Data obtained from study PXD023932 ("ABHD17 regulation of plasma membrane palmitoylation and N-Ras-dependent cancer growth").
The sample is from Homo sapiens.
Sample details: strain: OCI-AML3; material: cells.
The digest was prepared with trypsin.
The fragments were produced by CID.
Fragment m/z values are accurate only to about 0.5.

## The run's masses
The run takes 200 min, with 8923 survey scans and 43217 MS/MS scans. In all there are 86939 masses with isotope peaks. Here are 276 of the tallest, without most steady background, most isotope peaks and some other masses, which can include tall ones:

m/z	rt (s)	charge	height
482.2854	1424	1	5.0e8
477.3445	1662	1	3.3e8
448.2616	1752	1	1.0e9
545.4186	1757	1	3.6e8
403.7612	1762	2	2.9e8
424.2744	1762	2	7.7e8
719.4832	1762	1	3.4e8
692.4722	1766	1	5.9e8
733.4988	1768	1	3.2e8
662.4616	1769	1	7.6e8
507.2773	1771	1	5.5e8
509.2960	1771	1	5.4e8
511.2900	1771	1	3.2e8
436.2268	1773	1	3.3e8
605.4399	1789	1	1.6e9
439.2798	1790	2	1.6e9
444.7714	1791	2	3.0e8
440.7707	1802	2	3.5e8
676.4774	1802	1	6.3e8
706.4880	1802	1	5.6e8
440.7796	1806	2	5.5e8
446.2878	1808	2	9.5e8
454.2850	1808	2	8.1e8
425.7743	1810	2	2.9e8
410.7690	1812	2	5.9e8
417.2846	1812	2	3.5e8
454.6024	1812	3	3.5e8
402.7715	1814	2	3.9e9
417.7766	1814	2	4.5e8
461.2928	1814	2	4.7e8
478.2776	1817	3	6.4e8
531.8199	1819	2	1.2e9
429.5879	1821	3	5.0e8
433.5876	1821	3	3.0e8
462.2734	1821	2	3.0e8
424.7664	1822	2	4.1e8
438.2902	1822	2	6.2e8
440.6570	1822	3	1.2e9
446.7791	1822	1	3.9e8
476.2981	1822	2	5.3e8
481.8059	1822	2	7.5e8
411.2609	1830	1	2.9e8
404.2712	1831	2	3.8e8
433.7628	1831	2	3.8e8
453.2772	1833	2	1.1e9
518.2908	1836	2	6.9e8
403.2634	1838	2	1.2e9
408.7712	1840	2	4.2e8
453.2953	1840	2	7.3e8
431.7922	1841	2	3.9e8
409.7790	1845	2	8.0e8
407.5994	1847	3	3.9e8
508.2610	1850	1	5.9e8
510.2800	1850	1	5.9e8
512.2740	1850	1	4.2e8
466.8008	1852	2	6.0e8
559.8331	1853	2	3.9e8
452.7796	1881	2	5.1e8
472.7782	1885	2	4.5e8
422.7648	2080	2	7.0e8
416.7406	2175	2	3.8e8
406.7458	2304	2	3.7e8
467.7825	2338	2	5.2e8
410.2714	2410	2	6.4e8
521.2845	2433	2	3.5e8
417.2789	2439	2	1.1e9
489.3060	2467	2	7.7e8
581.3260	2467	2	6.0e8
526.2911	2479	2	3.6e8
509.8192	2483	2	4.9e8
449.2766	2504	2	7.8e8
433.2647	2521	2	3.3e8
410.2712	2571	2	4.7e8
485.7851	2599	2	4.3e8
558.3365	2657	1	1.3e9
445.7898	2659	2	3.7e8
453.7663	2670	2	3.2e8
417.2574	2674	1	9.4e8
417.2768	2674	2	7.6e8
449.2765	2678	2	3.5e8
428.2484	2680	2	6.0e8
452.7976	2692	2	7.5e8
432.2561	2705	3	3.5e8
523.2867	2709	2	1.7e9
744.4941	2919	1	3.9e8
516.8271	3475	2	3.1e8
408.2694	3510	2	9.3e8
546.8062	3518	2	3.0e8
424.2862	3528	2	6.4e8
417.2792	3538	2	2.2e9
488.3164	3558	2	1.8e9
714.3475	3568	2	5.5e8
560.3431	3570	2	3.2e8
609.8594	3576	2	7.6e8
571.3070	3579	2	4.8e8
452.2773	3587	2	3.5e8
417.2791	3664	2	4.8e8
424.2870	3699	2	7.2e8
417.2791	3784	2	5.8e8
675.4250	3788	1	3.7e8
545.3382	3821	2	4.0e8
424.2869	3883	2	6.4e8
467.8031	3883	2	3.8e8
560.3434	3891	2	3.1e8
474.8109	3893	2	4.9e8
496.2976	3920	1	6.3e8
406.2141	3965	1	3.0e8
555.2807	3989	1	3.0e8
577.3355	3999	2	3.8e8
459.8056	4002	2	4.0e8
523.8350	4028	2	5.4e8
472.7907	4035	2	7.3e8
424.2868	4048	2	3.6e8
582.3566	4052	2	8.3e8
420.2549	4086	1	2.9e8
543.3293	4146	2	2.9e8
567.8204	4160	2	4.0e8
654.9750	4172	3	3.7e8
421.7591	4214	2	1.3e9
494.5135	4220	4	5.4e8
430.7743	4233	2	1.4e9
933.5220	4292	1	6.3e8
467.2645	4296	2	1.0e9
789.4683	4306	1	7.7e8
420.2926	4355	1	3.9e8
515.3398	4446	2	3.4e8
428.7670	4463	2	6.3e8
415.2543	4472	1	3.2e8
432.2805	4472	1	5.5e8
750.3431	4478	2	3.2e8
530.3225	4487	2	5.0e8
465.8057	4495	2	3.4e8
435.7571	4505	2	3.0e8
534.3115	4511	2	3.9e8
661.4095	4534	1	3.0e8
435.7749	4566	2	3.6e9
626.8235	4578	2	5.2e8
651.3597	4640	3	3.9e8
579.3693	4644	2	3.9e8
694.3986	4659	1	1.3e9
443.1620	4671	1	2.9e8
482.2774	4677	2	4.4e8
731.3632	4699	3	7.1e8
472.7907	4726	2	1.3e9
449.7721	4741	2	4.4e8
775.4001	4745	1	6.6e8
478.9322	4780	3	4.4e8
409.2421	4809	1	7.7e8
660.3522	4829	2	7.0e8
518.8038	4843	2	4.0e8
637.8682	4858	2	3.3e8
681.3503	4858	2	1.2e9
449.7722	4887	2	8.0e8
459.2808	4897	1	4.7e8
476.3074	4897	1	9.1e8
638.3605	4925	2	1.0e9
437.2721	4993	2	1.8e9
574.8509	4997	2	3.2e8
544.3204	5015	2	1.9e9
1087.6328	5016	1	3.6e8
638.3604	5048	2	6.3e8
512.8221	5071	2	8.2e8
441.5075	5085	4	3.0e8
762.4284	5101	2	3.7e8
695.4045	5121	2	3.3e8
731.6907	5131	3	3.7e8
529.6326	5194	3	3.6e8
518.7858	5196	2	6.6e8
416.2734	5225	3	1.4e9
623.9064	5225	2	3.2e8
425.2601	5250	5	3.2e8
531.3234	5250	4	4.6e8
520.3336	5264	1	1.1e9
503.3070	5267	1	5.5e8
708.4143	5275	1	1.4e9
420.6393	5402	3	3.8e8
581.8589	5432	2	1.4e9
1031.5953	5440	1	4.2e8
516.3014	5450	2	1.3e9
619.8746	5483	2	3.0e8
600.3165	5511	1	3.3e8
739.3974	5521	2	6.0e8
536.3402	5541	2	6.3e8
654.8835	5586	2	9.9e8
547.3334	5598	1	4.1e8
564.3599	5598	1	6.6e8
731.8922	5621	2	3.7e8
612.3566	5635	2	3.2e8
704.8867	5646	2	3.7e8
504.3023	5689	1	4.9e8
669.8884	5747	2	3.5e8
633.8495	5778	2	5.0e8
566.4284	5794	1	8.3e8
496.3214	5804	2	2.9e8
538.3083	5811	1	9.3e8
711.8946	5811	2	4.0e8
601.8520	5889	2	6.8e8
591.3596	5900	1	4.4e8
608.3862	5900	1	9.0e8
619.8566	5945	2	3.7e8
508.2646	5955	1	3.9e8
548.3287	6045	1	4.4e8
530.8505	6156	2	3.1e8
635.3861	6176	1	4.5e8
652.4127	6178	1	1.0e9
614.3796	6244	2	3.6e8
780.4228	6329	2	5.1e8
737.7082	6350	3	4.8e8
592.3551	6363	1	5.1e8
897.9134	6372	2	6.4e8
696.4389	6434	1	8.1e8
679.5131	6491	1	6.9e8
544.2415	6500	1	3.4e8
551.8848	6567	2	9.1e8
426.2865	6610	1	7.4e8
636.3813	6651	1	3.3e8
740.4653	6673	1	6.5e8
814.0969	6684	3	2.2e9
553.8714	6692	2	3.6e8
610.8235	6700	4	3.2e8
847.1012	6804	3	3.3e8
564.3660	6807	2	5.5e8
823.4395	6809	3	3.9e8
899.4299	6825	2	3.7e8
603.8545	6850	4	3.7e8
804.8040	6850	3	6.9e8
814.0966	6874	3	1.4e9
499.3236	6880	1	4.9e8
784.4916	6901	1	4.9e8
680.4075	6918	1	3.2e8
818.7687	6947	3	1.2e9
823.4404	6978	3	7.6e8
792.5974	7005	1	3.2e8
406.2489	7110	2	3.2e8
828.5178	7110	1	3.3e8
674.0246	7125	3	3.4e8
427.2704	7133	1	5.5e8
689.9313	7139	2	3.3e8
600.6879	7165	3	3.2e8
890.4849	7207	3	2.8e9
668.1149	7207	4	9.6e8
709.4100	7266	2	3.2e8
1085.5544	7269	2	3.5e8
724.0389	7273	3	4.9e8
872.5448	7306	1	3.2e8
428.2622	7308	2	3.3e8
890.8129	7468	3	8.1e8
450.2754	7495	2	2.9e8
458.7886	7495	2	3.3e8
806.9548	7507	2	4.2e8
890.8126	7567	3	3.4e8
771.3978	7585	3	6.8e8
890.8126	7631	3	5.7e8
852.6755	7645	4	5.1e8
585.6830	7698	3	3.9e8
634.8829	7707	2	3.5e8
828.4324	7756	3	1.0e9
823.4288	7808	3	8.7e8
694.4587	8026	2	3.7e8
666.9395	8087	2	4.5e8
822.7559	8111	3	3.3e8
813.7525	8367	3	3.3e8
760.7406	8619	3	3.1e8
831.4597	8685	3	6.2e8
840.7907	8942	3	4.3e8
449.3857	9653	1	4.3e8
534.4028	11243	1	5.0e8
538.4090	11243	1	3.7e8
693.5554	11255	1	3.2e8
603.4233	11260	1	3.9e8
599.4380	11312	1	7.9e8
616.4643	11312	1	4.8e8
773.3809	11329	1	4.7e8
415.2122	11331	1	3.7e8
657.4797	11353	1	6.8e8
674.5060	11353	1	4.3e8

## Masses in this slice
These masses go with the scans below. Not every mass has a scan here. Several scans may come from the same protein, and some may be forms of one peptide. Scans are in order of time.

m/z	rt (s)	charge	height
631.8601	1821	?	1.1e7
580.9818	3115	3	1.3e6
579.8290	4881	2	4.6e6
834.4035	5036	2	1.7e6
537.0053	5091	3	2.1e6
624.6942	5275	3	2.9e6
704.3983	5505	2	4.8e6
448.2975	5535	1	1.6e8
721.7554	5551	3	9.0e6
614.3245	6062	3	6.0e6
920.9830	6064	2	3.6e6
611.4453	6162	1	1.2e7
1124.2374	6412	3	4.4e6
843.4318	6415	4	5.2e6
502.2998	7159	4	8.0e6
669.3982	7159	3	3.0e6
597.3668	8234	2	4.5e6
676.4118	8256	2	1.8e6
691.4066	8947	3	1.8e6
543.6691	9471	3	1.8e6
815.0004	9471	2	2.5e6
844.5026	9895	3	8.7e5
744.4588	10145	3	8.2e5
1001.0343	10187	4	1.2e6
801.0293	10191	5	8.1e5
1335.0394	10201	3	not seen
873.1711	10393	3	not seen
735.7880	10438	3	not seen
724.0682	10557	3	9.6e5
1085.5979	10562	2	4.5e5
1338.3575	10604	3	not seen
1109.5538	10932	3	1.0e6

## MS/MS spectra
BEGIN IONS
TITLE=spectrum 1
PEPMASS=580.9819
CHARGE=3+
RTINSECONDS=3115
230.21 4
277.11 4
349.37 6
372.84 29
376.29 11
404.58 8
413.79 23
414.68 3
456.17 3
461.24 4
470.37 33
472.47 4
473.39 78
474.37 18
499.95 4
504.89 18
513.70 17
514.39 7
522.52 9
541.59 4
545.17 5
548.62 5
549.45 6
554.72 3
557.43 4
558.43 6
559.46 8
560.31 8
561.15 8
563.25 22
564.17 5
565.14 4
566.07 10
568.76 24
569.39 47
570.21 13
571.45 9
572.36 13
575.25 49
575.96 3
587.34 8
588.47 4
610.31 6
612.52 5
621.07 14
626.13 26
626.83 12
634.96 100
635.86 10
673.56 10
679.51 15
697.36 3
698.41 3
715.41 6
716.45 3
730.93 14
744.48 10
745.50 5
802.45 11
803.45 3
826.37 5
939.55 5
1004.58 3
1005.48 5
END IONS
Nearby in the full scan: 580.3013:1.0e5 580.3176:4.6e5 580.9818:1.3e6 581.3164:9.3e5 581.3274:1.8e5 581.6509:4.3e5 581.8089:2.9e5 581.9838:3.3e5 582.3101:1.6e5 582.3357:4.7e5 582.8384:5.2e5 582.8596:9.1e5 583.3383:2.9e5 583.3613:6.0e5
Peptide: [TMT6plex]-AGDHSELSQNPK[TMT6plex], secure
Source protein: CMRF35-like molecule 8 (CD300A, Q9UGN4)
Fragment annotation: 376.29 y1+, 413.79 b6++, 470.37 b7++, 473.39 y2+, 474.37 y2+ isotope, 504.89 b8-H2O++, 568.76 b9-H2O++, 569.39 y3-H2O+, 570.21 y3-H2O+ isotope, 575.25 precursor-H2O+++, 587.34 y3+, 610.31 b4+, 634.96 y9++ or b10++, 679.51 b5-H2O+, 697.36 b5+, 698.41 y4-NH3+, 715.41 y4+, 716.45 y4+ isotope, 802.45 y5+, 803.45 y5+ isotope, 826.37 b6+, 939.55 b7+

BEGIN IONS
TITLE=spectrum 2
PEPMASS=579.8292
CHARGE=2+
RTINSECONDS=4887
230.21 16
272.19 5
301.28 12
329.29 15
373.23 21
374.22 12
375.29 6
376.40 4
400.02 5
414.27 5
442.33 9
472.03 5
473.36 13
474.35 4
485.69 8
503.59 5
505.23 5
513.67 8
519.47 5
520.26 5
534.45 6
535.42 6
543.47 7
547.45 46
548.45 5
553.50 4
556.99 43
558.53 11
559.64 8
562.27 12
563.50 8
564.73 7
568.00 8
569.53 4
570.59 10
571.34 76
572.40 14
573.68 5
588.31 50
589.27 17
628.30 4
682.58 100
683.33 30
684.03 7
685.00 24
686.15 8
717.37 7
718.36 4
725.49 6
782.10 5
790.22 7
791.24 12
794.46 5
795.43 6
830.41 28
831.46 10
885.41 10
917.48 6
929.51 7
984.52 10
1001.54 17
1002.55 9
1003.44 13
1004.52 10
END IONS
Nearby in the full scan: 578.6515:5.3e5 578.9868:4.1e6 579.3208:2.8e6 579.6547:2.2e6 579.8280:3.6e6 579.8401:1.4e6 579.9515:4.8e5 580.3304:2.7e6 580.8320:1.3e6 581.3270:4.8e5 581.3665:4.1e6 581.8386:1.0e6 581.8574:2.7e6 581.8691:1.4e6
Peptide: [TMT6plex]-VIEPGC[Carbamidomethyl]VR, secure
Source protein: DnaJ homolog subfamily A member 2 (DNAJA2, O60884)
Fragment annotation: 301.28 a1+, 329.29 b1+, 414.27 a2+, 442.33 b2+, 543.47 a3+, 588.31 y5+, 589.27 y5+ isotope, 717.37 y6+, 718.36 y6+ isotope, 725.49 b5+, 830.41 y7+, 831.46 y7+ isotope, 885.41 b6+, 984.52 b7+

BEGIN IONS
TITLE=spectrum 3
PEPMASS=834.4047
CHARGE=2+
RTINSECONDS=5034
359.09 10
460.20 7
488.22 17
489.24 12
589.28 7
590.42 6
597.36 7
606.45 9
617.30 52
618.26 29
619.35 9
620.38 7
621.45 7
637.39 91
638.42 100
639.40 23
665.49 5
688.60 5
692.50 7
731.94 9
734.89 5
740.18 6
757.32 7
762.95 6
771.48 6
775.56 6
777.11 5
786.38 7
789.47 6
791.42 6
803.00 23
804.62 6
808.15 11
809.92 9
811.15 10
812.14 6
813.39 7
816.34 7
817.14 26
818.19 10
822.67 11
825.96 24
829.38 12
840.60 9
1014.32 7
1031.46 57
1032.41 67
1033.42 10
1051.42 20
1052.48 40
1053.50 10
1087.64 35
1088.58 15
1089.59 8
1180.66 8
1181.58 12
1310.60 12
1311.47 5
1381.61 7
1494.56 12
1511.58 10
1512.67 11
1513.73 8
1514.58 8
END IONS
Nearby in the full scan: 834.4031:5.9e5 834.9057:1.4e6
Peptide: [TMT6plex]-EEEPDSDYSVIR, probable
Source protein: CMRF35-like molecule 8 (CD300A, Q9UGN4)
Fragment annotation: 359.09 b1+, 460.20 a2+, 488.22 b2+, 589.28 a3+, 617.30 b3+, 637.39 y5+, 829.38 b5+, 1031.46 b7+, 1051.42 y9+, 1180.66 y10+

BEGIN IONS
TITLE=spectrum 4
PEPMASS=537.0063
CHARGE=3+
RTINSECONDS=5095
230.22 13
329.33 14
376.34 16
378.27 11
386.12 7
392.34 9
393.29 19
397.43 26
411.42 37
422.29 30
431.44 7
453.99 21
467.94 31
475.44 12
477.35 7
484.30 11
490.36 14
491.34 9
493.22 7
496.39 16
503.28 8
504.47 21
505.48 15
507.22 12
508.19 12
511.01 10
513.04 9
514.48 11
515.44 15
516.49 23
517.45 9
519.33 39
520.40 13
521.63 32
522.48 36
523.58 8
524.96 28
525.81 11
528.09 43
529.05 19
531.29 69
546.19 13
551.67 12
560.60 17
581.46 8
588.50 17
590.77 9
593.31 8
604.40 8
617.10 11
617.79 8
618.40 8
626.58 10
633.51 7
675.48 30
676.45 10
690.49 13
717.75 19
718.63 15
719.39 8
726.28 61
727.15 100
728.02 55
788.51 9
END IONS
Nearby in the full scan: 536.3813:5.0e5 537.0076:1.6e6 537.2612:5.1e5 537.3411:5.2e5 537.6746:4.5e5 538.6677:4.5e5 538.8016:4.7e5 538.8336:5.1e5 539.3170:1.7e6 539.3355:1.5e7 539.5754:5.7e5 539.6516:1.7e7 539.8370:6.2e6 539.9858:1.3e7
Peptide: [TMT6plex]-K[TMT6plex]SFIGQNK[TMT6plex], secure
Source protein: RUN and FYVE domain-containing protein 1 (RUFY1, Q96T51)
Fragment annotation: 376.34 y1+, 411.42 b3++, 467.94 b4++, 490.36 y2+, 496.39 b5++, 531.29 precursor-H2O+++, 560.60 b6++, 618.40 y3+, 675.48 y4+, 676.45 y4+ isotope, 788.51 y5+

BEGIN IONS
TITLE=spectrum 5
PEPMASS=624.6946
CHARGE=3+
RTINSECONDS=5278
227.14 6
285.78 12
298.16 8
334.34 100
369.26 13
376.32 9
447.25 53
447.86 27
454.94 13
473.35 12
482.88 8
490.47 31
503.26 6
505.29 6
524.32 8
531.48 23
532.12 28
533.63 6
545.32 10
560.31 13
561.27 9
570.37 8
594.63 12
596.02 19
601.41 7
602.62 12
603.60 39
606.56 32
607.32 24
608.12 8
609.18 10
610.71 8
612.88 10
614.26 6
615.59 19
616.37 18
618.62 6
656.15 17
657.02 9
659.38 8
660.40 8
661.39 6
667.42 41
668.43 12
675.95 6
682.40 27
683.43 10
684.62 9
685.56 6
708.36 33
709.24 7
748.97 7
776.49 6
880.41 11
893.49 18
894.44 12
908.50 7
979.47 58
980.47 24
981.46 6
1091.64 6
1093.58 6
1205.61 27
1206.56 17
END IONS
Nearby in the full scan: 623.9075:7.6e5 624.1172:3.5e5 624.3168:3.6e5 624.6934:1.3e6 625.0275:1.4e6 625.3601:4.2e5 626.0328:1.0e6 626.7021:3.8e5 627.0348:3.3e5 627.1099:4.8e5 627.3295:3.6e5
Peptide: [TMT6plex]-GGVAPAPEAPEPPPK[TMT6plex], secure
Source protein: Disks large-associated protein 4 (DLGAP4, Q9Y2H0)
Fragment annotation: 285.78 y3++, 334.34 y4++, 376.32 y1+, 447.25 y6++, 454.94 b8++, 473.35 y2+, 482.88 y7++, 490.47 b9++, 570.37 y3+, 596.02 y9++, 603.60 b11++, 667.42 y4+, 668.43 y4+ isotope, 682.40 b6+, 683.43 b6+ isotope, 748.97 b14++, 893.49 y6+, 894.44 y6+ isotope, 908.50 b8+, 979.47 b9+, 980.47 b9+ isotope, 1093.58 y8+, 1205.61 b11+, 1206.56 b11+ isotope

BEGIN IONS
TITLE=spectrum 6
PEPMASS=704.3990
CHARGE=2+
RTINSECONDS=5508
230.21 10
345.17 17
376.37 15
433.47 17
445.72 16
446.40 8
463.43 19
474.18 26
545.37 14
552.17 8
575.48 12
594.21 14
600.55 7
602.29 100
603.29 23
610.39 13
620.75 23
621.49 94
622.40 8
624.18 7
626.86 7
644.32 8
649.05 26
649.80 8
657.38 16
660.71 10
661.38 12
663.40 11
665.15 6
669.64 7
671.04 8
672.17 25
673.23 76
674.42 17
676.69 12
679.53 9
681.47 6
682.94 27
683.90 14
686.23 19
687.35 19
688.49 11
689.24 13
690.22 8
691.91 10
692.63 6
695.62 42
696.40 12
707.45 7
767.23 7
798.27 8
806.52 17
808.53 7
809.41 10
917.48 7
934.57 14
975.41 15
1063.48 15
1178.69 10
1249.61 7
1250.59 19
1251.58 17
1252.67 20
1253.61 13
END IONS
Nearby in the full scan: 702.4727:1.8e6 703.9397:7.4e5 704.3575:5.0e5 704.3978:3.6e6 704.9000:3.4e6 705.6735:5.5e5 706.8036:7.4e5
Peptide: [TMT6plex]-DEQVPFSK[TMT6plex], secure
Source protein: Tumor necrosis factor receptor superfamily member 1B (TNFRSF1B, P20333)
Fragment annotation: 345.17 b1+, 376.37 y1+, 463.43 y2+, 474.18 b2+, 602.29 b3+, 603.29 b3+ isotope, 610.39 y3+, 695.62 precursor-H2O++, 707.45 y4+, 798.27 b5+, 806.52 y5+, 934.57 y6+, 1063.48 y7+

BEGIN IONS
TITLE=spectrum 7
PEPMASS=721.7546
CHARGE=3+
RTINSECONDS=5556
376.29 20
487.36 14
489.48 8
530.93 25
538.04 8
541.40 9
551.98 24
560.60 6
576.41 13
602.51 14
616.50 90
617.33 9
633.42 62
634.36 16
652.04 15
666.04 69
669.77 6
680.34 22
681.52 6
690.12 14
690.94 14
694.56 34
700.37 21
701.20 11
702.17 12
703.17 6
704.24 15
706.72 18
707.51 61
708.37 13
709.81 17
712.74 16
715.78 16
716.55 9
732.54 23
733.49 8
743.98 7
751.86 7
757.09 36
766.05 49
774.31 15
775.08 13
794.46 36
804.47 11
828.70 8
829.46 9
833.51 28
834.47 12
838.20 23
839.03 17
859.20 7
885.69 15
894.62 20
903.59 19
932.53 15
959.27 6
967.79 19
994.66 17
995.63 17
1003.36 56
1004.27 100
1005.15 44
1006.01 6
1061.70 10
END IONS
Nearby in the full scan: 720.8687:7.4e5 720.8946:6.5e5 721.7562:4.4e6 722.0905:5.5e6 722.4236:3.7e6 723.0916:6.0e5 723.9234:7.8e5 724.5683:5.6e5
Peptide: [TMT6plex]-QEEK[TMT6plex]EEVTVGSLK[TMT6plex], secure
Source protein: Stimulator of interferon genes protein (STING1, Q86WV6)
Fragment annotation: 376.29 y1+, 487.36 b2+ or b4++, 489.48 y2+, 551.98 b5++, 576.41 y3+, 616.50 b6++, 633.42 y4+, 634.36 y4+ isotope, 666.04 b7++, 707.51 b8-H2O++, 732.54 y5+, 733.49 y5+ isotope, 757.09 b9-H2O++, 766.05 b9++, 794.46 b10++, 833.51 y6+, 834.47 y6+ isotope, 838.20 b11++, 885.69 b12-H2O++, 894.62 b12++ or y12-H2O++, 903.59 y12++, 932.53 y7+, 1061.70 y8+

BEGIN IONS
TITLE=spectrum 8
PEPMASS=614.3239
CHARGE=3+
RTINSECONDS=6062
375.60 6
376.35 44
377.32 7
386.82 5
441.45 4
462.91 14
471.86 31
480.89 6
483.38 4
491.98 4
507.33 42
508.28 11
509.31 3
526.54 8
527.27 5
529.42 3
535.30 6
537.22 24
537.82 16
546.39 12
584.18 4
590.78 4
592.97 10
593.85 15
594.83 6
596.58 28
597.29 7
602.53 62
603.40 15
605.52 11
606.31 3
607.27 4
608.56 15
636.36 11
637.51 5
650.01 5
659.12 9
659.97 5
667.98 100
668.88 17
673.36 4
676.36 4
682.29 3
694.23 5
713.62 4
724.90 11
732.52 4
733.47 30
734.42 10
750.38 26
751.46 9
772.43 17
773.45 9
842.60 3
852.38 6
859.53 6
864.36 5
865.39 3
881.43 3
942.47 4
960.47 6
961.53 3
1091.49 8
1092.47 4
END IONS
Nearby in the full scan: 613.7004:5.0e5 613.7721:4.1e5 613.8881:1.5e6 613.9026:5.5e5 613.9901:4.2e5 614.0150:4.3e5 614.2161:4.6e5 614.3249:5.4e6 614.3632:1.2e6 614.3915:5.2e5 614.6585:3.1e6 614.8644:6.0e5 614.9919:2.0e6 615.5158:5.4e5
Peptide: [TMT6plex]-ALDSGVSTMNEMK[TMT6plex], secure
Source protein: Mitochondrial carrier homolog 2 (MTCH2, Q9Y6C9)
Fragment annotation: 376.35 y1+, 377.32 y1+ isotope, 386.82 b6++, 471.86 b8-H2O++, 480.89 b8++, 507.33 y2+, 508.28 y2+ isotope, 529.42 b3+, 535.30 y7++, 537.22 b9-H2O++, 546.39 b9++, 608.56 precursor-H2O+++, 636.36 y3+, 637.51 y3+ isotope, 667.98 b11++, 673.36 b5+, 733.47 b12++ or y4-NH3+, 750.38 y4+, 751.46 y4+ isotope, 772.43 b6+, 773.45 b6+ isotope, 859.53 b7+, 881.43 y5+, 942.47 b8-H2O+, 960.47 b8+, 961.53 b8+ isotope, 1091.49 b9+, 1092.47 b9+ isotope

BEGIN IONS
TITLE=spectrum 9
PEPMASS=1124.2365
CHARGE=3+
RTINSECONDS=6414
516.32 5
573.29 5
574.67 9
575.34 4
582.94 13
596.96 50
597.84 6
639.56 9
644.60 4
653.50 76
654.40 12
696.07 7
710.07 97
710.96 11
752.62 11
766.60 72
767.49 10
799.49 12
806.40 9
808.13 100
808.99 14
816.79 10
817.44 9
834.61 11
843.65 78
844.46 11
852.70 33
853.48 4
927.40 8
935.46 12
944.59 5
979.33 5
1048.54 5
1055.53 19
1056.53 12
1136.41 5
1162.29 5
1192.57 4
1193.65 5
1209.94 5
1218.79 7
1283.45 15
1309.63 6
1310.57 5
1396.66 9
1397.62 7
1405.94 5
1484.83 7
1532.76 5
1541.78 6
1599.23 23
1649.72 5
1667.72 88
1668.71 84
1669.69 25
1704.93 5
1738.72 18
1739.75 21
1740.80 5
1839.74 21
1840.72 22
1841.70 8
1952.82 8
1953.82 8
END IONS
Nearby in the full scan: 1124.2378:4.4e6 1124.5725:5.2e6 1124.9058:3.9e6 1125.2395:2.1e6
Peptide: [TMT6plex]-GTQGPEQQHLLITAPSSSSSSLESSASALDR, secure
Source protein: Tumor necrosis factor receptor superfamily member 1B (TNFRSF1B, P20333)
Fragment annotation: 516.32 b3+, 573.29 b4+, 596.96 b9++, 653.50 b10++, 710.07 b11++, 766.60 b12++, 799.49 b6+, 806.40 y8+, 816.79 b13++, 834.61 y17++, 852.70 b14++, 927.40 b7+, 935.46 y9+, 944.59 b16++, 1048.54 y10+, 1055.53 b8+, 1056.53 b8+ isotope, 1162.29 b21++, 1192.57 b9+, 1218.79 b22++, 1283.45 b23++, 1309.63 y13+, 1310.57 y13+ isotope, 1396.66 y14+, 1397.62 y14+ isotope, 1405.94 b26++, 1484.83 b28++, 1541.78 b29++, 1599.23 b30++, 1649.72 y17-H2O+, 1667.72 y17+, 1668.71 y17+ isotope, 1738.72 y18+, 1739.75 y18+ isotope, 1839.74 y19+, 1840.72 y19+ isotope, 1952.82 y20+, 1953.82 y20+ isotope

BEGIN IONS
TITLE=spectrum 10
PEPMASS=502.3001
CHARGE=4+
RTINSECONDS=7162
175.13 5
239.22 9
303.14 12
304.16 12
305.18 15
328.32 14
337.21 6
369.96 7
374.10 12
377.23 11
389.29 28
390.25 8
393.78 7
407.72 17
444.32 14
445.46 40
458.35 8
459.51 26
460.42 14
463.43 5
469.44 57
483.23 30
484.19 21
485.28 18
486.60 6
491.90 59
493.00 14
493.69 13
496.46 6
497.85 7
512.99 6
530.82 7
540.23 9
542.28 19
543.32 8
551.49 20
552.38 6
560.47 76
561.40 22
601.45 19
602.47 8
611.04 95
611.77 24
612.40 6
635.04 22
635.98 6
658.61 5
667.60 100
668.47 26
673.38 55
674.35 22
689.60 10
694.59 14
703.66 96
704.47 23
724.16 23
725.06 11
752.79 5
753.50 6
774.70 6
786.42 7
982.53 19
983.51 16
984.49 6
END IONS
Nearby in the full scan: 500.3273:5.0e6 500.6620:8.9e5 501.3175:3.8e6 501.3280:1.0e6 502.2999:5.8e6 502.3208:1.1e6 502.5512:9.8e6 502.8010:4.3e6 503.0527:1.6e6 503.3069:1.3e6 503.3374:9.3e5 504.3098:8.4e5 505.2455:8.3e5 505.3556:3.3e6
Peptide: [TMT6plex]-SAATLITHPFHVITLR, secure
Source protein: Mitochondrial carrier homolog 2 (MTCH2, Q9Y6C9)
Fragment annotation: 175.13 y1+, 369.96 y6++, 374.10 y9+++, 389.29 y3+, 390.25 y3+ isotope, 407.72 y10+++, 445.46 y11+++, 469.44 b11+++, 491.90 y8++, 512.99 b8++, 542.28 b4-H2O+, 543.32 b4-H2O+ isotope, 551.49 y9-H2O++, 560.47 y9++ or b4+, 601.45 y5+, 602.47 y5+ isotope, 611.04 y10++, 635.04 b10++, 658.61 y11-H2O++, 667.60 y11++, 673.38 b5+, 674.35 b5+ isotope, 694.59 b11-H2O++, 703.66 b11++, 724.16 y12++, 774.70 y13++, 786.42 b6+, 982.53 y8+

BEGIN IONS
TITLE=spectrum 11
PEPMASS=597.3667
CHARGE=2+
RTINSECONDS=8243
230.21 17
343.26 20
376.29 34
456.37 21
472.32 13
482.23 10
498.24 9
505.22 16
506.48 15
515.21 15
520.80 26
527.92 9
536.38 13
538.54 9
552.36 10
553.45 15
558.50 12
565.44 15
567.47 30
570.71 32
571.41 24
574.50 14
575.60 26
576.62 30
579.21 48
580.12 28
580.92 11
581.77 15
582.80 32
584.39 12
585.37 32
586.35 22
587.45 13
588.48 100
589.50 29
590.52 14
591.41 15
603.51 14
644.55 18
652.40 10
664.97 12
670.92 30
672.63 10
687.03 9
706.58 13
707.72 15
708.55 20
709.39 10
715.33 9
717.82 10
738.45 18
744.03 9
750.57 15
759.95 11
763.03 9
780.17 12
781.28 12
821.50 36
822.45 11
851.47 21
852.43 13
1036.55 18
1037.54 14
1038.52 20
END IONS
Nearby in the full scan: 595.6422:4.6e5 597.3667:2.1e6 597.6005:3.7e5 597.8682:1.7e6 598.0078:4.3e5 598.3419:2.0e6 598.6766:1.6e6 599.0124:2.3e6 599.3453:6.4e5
Peptide: [TMT6plex]-LLFFAPTR, favoured
Source protein: Induced myeloid leukemia cell differentiation protein Mcl-1 (MCL1, Q07820), if the peptide is right
Fragment annotation: 343.26 b1+, 456.37 b2+, 585.37 b3-H2O+, 588.48 precursor-H2O++, 591.41 y5+, 603.51 b3+, 738.45 y6+, 750.57 b4+, 821.50 b5+, 822.45 b5+ isotope, 851.47 y7+, 852.43 y7+ isotope

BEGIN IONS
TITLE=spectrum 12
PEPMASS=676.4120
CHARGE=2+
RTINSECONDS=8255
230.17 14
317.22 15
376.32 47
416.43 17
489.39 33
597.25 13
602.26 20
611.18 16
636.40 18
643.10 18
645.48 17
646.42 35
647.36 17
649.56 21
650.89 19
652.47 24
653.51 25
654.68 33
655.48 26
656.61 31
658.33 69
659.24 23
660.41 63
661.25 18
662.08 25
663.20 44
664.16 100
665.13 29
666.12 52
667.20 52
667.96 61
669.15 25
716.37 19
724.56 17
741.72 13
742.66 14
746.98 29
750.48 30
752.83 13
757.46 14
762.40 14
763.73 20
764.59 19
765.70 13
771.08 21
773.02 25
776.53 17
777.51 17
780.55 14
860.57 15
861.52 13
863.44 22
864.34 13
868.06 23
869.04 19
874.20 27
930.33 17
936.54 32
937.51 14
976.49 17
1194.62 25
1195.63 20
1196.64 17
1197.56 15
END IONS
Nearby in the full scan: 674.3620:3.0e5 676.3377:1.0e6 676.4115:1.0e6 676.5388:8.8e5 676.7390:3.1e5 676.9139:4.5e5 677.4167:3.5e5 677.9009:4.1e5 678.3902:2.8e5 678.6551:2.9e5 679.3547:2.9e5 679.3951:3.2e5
Peptide: [TMT6plex]-SVWNFLK[TMT6plex], secure
Source protein: Peroxisomal biogenesis factor 3 (PEX3, P56589)
Fragment annotation: 317.22 b1+, 376.32 y1+, 416.43 b2+, 489.39 y2+, 602.26 b3+, 636.40 y3+, 716.37 b4+, 750.48 y4+, 863.44 b5+, 864.34 b5+ isotope, 936.54 y5+, 937.51 y5+ isotope, 976.49 b6+

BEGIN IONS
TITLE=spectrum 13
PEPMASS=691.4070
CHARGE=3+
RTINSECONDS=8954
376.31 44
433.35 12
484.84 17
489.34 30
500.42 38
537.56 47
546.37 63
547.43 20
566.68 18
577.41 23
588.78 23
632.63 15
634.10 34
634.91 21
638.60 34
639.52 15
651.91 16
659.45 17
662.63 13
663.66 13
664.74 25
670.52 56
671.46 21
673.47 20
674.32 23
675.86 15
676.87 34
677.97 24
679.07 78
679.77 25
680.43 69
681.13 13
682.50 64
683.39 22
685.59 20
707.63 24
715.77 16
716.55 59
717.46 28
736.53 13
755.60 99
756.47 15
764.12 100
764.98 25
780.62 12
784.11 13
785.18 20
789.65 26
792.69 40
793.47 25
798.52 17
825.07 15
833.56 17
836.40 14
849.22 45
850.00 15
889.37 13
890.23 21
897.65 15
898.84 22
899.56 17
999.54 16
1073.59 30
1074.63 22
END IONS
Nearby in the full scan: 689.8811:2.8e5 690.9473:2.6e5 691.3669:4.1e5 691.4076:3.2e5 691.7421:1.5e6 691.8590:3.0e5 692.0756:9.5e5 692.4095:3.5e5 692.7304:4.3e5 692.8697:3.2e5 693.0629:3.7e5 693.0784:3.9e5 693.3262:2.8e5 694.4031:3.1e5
Peptide: YMEAFK[TMT6plex]PFLGIGLK[TMT6plex], secure
Source protein: Importin subunit beta-1 (KPNB1, Q14974)
Fragment annotation: 376.31 y1+, 489.34 y2+, 500.42 b6++, 537.56 y8++, 546.37 y3+, 547.43 y3+ isotope, 659.45 y4+, 679.07 b9++, 685.59 precursor-H2O+++, 707.63 b10++ or y9-NH3++, 716.55 y5+, 717.46 y5+ isotope, 764.12 b11++, 789.65 y10++, 792.69 b12++, 825.07 y11++, 849.22 b13++, 999.54 b6+, 1073.59 y8+, 1074.63 y8+ isotope

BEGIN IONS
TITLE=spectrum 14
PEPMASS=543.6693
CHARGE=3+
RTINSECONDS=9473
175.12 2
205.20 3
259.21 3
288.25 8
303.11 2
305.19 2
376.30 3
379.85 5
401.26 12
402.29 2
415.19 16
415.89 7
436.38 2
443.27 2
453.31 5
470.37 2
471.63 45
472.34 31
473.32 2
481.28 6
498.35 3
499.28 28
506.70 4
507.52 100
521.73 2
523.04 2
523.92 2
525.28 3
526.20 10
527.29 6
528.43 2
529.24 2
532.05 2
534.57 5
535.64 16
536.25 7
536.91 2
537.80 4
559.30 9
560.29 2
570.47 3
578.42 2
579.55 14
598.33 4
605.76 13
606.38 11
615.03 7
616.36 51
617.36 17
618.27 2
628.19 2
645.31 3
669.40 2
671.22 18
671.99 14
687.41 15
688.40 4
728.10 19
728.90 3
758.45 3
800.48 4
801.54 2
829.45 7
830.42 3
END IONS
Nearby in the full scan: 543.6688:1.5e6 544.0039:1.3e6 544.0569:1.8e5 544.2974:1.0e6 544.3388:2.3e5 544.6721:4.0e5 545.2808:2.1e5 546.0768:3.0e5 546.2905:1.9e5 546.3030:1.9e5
Peptide: [TMT6plex]-SLGSALALAGSALLR, secure
Source protein: Vesicle transport protein SFT2C (SFT2D3, Q587I9)
Fragment annotation: 175.12 y1+, 288.25 y2+, 401.26 y3+, 415.19 b7++, 471.63 b8++, 472.34 y4+, 473.32 y4+ isotope, 507.52 b9++, 535.64 b10++, 559.30 y5+, 560.29 y5+ isotope, 579.55 b11++, 598.33 y6-H2O+, 605.76 b12-H2O++, 616.36 y6+, 617.36 y6+ isotope, 645.31 b5+, 669.40 y7-H2O+, 671.22 b13++, 687.41 y7+, 688.40 y7+ isotope, 728.10 b14++, 758.45 b6+, 800.48 y8+, 801.54 y8+ isotope, 829.45 b7+, 830.42 b7+ isotope

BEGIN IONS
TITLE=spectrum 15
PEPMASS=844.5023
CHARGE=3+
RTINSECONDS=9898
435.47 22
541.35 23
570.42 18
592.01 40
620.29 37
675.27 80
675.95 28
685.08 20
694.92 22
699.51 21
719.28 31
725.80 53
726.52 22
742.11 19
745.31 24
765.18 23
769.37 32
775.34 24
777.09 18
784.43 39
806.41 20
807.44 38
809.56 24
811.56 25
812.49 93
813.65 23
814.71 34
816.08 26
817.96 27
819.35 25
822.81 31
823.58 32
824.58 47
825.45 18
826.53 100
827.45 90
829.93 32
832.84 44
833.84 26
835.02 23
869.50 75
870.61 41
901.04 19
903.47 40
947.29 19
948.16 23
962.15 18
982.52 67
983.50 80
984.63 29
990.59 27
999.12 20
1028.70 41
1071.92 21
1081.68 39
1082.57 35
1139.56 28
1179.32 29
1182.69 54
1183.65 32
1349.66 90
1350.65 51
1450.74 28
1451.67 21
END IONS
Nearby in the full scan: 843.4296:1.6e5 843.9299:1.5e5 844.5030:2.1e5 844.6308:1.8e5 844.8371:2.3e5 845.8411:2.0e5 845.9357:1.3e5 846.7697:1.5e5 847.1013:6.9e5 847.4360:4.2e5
Peptide: [TMT6plex]-VVITGIGLVTPLGVGTHLVWDR, secure
Source protein: 3-oxoacyl-[acyl-carrier-protein] synthase, mitochondrial (OXSM, Q9NWU1)
Fragment annotation: 541.35 b3+, 570.42 y10++, 675.27 y12++, 699.51 b5+, 725.80 y13++, 775.34 y14++, 812.49 b6+, 813.65 b6+ isotope, 869.50 b7+, 870.61 b7+ isotope, 982.52 b8+, 983.50 y8+, 984.63 y8+ isotope, 1028.70 b19++, 1081.68 b9+, 1082.57 y9+, 1139.56 y10+, 1179.32 b21++, 1182.69 b10+, 1183.65 b10+ isotope, 1349.66 y12+, 1350.65 y12+ isotope, 1450.74 y13+, 1451.67 y13+ isotope

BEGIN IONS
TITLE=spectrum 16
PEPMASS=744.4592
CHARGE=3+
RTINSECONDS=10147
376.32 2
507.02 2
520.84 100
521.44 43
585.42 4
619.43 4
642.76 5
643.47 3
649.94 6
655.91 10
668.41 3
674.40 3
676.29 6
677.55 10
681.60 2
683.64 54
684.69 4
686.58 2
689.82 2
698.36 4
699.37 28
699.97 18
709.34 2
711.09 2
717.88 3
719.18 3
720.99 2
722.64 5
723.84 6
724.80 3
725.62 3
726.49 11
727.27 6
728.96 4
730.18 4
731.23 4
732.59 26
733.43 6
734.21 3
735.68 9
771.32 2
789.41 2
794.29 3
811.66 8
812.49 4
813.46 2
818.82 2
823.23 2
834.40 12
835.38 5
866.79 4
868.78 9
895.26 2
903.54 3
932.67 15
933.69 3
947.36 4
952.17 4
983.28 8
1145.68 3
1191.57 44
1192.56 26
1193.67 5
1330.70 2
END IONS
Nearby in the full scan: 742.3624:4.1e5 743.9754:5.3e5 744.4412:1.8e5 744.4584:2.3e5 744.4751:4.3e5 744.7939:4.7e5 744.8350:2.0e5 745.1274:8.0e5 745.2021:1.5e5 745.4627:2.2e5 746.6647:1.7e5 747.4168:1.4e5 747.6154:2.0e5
Peptide: [TMT6plex]-VGIALK[TMT6plex]PFLPQLQTTF, secure
Source protein: Stalled ribosome sensor GCN1 (GCN1, Q92616)
Fragment annotation: 520.84 b6++, 683.64 b5+, 684.69 b5+ isotope, 699.37 b9++, 834.40 y7+, 835.38 y7+ isotope, 868.78 b12++, 932.67 b13++, 947.36 y8+, 952.17 y15++, 983.28 b14++, 1191.57 y10+, 1192.56 y10+ isotope

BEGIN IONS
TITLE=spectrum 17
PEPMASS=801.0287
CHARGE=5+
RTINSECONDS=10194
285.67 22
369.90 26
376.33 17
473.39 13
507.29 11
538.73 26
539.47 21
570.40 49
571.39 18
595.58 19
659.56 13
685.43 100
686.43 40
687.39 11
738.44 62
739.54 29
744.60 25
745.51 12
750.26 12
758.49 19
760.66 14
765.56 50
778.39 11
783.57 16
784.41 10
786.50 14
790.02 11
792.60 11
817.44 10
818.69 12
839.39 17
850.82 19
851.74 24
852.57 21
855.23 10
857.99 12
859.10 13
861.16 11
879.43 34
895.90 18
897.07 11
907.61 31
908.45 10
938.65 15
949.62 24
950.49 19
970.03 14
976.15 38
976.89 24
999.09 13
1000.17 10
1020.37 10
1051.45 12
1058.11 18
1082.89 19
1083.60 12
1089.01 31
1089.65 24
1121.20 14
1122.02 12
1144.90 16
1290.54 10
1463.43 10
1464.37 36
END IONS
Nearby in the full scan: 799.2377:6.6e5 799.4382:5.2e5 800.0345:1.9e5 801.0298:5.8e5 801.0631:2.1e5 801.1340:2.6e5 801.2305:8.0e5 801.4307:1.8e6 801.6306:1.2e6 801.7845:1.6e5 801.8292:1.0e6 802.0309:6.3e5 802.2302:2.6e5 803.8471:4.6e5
Peptide: [TMT6plex]-AGEVVPPAMYQFSQYVC[Carbamidomethyl]QQTGLQIPQLPAPPK[TMT6plex], probable
Source protein: MICOS complex subunit MIC13 (MICOS13, Q5XKP0)
Fragment annotation: 285.67 y3++, 369.90 y5++, 376.33 y1+, 473.39 y2+, 570.40 y3+, 571.39 y3+ isotope, 595.58 y9++, 659.56 y10++, 685.43 b5+, 686.43 b5+ isotope, 738.44 y5+, 739.54 y5+ isotope, 744.60 y12++, 879.43 b7+, 999.09 b16++, 1463.43 b24++

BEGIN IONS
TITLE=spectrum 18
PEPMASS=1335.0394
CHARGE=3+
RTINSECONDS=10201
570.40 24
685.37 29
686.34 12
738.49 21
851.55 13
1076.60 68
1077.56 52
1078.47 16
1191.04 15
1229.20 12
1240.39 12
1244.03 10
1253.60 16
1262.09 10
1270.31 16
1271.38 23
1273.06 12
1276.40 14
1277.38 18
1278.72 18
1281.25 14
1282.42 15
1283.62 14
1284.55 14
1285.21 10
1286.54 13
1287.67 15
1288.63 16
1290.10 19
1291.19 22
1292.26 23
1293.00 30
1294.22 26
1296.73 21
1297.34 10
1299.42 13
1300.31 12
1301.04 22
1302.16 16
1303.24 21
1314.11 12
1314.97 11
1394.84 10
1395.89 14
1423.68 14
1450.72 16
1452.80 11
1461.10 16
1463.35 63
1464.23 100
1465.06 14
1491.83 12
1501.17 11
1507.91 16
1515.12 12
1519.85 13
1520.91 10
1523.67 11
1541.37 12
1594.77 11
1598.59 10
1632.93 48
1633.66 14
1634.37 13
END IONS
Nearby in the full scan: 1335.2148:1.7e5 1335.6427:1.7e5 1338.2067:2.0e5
Peptide: [TMT6plex]-AGEVVPPAMYQFSQYVC[Carbamidomethyl]QQTGLQIPQ[Deamidated]LPAPPK[TMT6plex] picked at isotope +1, outside chance; or [TMT6plex]-AGEVVPPAMYQ[Deamidated]FSQYVC[Carbamidomethyl]QQTGLQIPQLPAPPK[TMT6plex] picked at isotope +1, outside chance; or [TMT6plex]-AGEVVPPAMYQFSQYVC[Carbamidomethyl]Q[Deamidated]QTGLQIPQLPAPPK[TMT6plex] picked at isotope +1, outside chance; or [TMT6plex]-AGEVVPPAMYQFSQYVC[Carbamidomethyl]QQ[Deamidated]TGLQIPQLPAPPK[TMT6plex] picked at isotope +1, outside chance
Source protein: MICOS complex subunit MIC13 (MICOS13, Q5XKP0), if the peptide is right
Fragment annotation for the first candidate: 570.40 y3+, 685.37 b5+, 686.34 b5+ isotope, 738.49 y5+, 851.55 y6+, 1461.10 y23++, 1463.35 b24++, 1519.85 b12+, 1520.91 b12+ isotope, 1632.93 b27++

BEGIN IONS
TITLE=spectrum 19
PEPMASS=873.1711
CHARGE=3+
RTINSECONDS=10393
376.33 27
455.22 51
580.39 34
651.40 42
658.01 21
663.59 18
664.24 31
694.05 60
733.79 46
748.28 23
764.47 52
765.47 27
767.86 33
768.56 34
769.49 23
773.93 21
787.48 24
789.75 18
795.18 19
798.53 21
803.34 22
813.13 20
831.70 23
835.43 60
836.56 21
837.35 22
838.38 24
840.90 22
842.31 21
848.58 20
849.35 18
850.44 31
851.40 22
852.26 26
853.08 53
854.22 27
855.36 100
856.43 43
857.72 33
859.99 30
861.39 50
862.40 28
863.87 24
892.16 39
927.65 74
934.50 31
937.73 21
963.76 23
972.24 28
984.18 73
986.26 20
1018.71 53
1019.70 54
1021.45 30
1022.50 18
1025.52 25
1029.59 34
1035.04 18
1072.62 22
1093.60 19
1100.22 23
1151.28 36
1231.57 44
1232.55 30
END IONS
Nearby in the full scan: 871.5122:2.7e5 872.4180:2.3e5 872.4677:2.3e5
Peptide: [TMT6plex]-SPPYIFSPIPFLGHAIAFGK[TMT6plex], secure
Source protein: Lanosterol 14-alpha demethylase (CYP51A1, Q16850)
Fragment annotation: 376.33 y1+, 580.39 y3+, 651.40 y4+, 694.05 y11++, 764.47 y5+, 765.47 y5+ isotope, 767.86 y19+++, 787.48 b5+, 795.18 b12++, 835.43 y6+, 836.56 y6+ isotope, 892.16 b14++, 927.65 b15++, 934.50 b6+, 984.18 b16++, 1019.70 b17++, 1021.45 b7+, 1022.50 b7+ isotope, 1029.59 y8+, 1093.60 b18++ or y18-H2O++, 1151.28 y19++, 1231.57 b9+, 1232.55 b9+ isotope

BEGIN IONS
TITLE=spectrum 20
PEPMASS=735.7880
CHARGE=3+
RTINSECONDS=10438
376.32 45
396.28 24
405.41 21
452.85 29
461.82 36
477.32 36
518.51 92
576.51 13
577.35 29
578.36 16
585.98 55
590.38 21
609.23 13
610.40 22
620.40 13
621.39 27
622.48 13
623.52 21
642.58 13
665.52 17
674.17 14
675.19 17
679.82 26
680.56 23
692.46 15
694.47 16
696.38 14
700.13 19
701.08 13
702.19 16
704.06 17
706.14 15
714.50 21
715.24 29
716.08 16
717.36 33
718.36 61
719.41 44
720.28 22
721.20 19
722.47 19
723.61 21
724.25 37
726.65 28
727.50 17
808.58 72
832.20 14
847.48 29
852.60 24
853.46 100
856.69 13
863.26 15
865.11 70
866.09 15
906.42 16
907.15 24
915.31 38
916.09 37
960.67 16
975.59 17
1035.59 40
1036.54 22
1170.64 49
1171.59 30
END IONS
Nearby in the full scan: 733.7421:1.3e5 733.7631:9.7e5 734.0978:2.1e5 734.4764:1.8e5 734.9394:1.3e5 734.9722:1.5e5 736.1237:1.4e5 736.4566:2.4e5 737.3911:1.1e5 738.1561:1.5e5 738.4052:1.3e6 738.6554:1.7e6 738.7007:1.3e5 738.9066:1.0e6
Peptide: [TMT6plex]-MPLHTIIPLLQELTK[TMT6plex], secure
Source protein: WD repeat-containing protein 43 (WDR43, Q15061)
Fragment annotation: 376.32 y1+, 405.41 b5++, 461.82 b6++, 477.32 y2+, 518.51 b7++, 585.98 y8++, 590.38 y3+, 623.52 b9++, 642.58 y9++, 679.82 b10++, 719.41 y4+, 720.28 y4+ isotope, 808.58 b12++, 847.48 y5+, 865.11 b13++, 915.31 b14++, 960.67 y6+, 1035.59 b7+, 1036.54 b7+ isotope, 1170.64 y8+, 1171.59 y8+ isotope

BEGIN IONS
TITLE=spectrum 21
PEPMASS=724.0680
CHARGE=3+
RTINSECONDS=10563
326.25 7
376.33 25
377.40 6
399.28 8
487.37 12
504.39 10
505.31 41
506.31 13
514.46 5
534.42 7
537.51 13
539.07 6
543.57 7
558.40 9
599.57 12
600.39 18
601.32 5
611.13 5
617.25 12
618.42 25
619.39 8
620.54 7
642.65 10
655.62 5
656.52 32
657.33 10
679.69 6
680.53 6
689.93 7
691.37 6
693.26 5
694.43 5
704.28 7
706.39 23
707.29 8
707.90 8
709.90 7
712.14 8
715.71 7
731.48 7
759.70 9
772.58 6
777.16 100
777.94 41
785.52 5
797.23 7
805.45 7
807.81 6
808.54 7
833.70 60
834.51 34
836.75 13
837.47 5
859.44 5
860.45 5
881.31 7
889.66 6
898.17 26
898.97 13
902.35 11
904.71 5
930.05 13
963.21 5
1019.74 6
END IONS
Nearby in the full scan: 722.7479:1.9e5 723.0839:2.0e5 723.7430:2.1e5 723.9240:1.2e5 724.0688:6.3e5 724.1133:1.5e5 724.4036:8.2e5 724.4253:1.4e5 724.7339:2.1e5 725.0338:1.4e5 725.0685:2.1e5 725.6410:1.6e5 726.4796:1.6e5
Peptide: [TMT6plex]-MNAFSGVMMLQLLEK[TMT6plex], probable
Source protein: Ethylmalonyl-CoA decarboxylase (ECHDC1, Q9NTX5)
Fragment annotation: 376.33 y1+, 377.40 y1+ isotope, 505.31 y2+, 506.31 y2+ isotope, 534.42 b8++, 618.42 y3+, 619.39 y3+ isotope, 656.52 b10++, 693.26 b4+, 731.48 y4+, 777.16 b12++, 833.70 b13++, 837.47 b6+, 859.44 y5+, 898.17 b14++

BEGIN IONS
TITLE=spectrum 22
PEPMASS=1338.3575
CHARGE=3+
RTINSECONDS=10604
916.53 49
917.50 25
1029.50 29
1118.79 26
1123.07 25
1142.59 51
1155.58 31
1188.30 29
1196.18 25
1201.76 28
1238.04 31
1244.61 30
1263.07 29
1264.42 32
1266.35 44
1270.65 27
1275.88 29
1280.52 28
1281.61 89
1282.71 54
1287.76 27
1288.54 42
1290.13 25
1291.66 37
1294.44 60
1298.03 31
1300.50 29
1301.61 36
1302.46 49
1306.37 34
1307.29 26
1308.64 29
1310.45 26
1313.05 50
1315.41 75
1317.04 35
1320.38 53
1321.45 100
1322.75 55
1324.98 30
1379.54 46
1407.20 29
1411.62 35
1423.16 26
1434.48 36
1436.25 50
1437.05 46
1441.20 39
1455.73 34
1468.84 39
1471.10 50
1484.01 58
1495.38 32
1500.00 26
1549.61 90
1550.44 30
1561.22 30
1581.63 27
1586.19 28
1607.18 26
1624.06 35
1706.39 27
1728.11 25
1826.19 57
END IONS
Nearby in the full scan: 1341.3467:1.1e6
Peptide: [TMT6plex]-LSELEDLLPSRPEVPNIIGETEEVELQEFDSTR, probable
Source protein: DnaJ homolog subfamily A member 2 (DNAJA2, O60884)
Fragment annotation: 916.53 b6+, 917.50 b6+ isotope, 1029.50 b7+, 1123.07 b18++, 1142.59 b8+, 1266.35 y22++, 1308.64 b10-H2O+, 1436.25 y25++, 1549.61 y27++, 1607.18 y28++, 1728.11 y30++, 1826.19 b30++

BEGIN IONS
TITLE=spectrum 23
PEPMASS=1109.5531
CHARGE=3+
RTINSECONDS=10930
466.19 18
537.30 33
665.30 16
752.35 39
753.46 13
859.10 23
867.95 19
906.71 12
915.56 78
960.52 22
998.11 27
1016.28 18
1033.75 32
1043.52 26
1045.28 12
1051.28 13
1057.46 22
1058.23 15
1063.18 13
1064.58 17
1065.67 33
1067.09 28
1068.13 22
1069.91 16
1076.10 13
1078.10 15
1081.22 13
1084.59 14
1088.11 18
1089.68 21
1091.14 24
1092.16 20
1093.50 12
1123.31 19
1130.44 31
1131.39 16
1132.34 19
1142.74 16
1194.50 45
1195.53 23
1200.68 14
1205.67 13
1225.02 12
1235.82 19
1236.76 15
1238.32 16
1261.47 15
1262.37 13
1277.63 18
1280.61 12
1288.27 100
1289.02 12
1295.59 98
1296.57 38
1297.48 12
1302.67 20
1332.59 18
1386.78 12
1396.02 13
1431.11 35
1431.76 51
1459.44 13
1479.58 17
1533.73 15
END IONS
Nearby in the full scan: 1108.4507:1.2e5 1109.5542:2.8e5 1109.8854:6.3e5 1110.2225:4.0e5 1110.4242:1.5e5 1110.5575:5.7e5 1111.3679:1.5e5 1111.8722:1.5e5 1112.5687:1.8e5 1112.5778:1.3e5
Peptide: [TMT6plex]-AGTC[Carbamidomethyl]VLEYATPLQTLFAMSQYSQAGFSR, secure
Source protein: Stimulator of interferon genes protein (STING1, Q86WV6)
Fragment annotation: 466.19 y4+, 537.30 y5+, 665.30 y6+, 752.35 y7+, 753.46 y7+ isotope, 859.10 b14-H2O++, 867.95 b14++, 915.56 y8+ or b15-H2O++, 960.52 b7+, 998.11 b16++, 1033.75 b17++, 1043.52 y9+, 1067.09 y19++, 1130.44 y10+, 1131.39 y10+ isotope, 1142.74 b19++, 1194.50 b9+, 1195.53 b9+ isotope, 1261.47 y11+, 1262.37 y11+ isotope, 1277.63 b10-H2O+, 1288.27 b21++, 1295.59 b10+, 1296.57 b10+ isotope, 1332.59 y12+, 1386.78 b23-H2O++, 1396.02 b23++, 1431.11 b24++, 1479.58 y13+, 1533.73 b26++

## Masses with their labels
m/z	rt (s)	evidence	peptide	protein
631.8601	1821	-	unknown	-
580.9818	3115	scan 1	[TMT6plex]-AGDHSELSQNPK[TMT6plex]	CD300A
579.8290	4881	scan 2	[TMT6plex]-VIEPGC[Carbamidomethyl]VR	DNAJA2
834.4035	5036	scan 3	[TMT6plex]-EEEPDSDYSVIR	CD300A
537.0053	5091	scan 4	[TMT6plex]-K[TMT6plex]SFIGQNK[TMT6plex]	RUFY1
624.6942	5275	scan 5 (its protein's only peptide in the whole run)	[TMT6plex]-GGVAPAPEAPEPPPK[TMT6plex]	DLGAP4 (rests on one peptide)
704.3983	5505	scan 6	[TMT6plex]-DEQVPFSK[TMT6plex]	TNFRSF1B
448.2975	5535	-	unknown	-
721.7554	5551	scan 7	[TMT6plex]-QEEK[TMT6plex]EEVTVGSLK[TMT6plex]	STING1
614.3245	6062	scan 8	[TMT6plex]-ALDSGVSTMNEMK[TMT6plex]	MTCH2
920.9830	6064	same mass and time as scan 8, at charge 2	[TMT6plex]-ALDSGVSTMNEMK[TMT6plex]	MTCH2
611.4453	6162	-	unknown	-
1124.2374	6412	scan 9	[TMT6plex]-GTQGPEQQHLLITAPSSSSSSLESSASALDR	TNFRSF1B
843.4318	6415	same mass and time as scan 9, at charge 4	[TMT6plex]-GTQGPEQQHLLITAPSSSSSSLESSASALDR	TNFRSF1B
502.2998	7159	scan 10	[TMT6plex]-SAATLITHPFHVITLR	MTCH2
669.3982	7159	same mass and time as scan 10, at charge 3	[TMT6plex]-SAATLITHPFHVITLR	MTCH2
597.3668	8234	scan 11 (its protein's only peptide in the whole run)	[TMT6plex]-LLFFAPTR (uncertain)	MCL1, if the peptide is right (rests on one peptide)
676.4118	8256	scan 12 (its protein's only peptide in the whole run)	[TMT6plex]-SVWNFLK[TMT6plex]	PEX3 (rests on one peptide)
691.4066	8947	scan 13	YMEAFK[TMT6plex]PFLGIGLK[TMT6plex]	KPNB1
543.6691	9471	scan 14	[TMT6plex]-SLGSALALAGSALLR	SFT2D3
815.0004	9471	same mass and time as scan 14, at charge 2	[TMT6plex]-SLGSALALAGSALLR	SFT2D3
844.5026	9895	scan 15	[TMT6plex]-VVITGIGLVTPLGVGTHLVWDR	OXSM
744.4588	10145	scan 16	[TMT6plex]-VGIALK[TMT6plex]PFLPQLQTTF	GCN1
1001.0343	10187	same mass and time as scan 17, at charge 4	[TMT6plex]-AGEVVPPAMYQFSQYVC[Carbamidomethyl]QQTGLQIPQLPAPPK[TMT6plex]	MICOS13
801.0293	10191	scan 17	[TMT6plex]-AGEVVPPAMYQFSQYVC[Carbamidomethyl]QQTGLQIPQLPAPPK[TMT6plex]	MICOS13
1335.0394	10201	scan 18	[TMT6plex]-AGEVVPPAMYQFSQYVC[Carbamidomethyl]QQTGLQIPQ[Deamidated]LPAPPK[TMT6plex] picked at isotope +1 (only a guess)	MICOS13, if the peptide is right
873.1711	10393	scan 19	[TMT6plex]-SPPYIFSPIPFLGHAIAFGK[TMT6plex]	CYP51A1
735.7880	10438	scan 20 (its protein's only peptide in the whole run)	[TMT6plex]-MPLHTIIPLLQELTK[TMT6plex]	WDR43 (rests on one peptide)
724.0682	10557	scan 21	[TMT6plex]-MNAFSGVMMLQLLEK[TMT6plex]	ECHDC1
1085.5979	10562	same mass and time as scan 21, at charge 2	[TMT6plex]-MNAFSGVMMLQLLEK[TMT6plex]	ECHDC1
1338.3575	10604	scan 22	[TMT6plex]-LSELEDLLPSRPEVPNIIGETEEVELQEFDSTR	DNAJA2
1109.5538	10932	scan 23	[TMT6plex]-AGTC[Carbamidomethyl]VLEYATPLQTLFAMSQYSQAGFSR	STING1

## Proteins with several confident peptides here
- Scans 1 and 3: 2 peptides of CMRF35-like molecule 8 (CD300A, Q9UGN4). These scans cover residues 210-221 and 286-297 of its 299 residues.
- Scans 2 and 22: 2 peptides of DnaJ homolog subfamily A member 2 (DNAJA2, O60884). These scans cover residues 303-310 and 348-380 of its 412 residues.
- Scans 6 and 9: 2 peptides of Tumor necrosis factor receptor superfamily member 1B (TNFRSF1B, P20333). These scans cover residues 310-340 and 418-425 of its 461 residues.
- Scans 7 and 23: 2 peptides of Stimulator of interferon genes protein (STING1, Q86WV6). These scans cover residues 254-281 and 335-347 of its 379 residues.
- Scans 8 and 10: 2 peptides of Mitochondrial carrier homolog 2 (MTCH2, Q9Y6C9). These scans cover residues 132-147 and 207-219 of its 303 residues.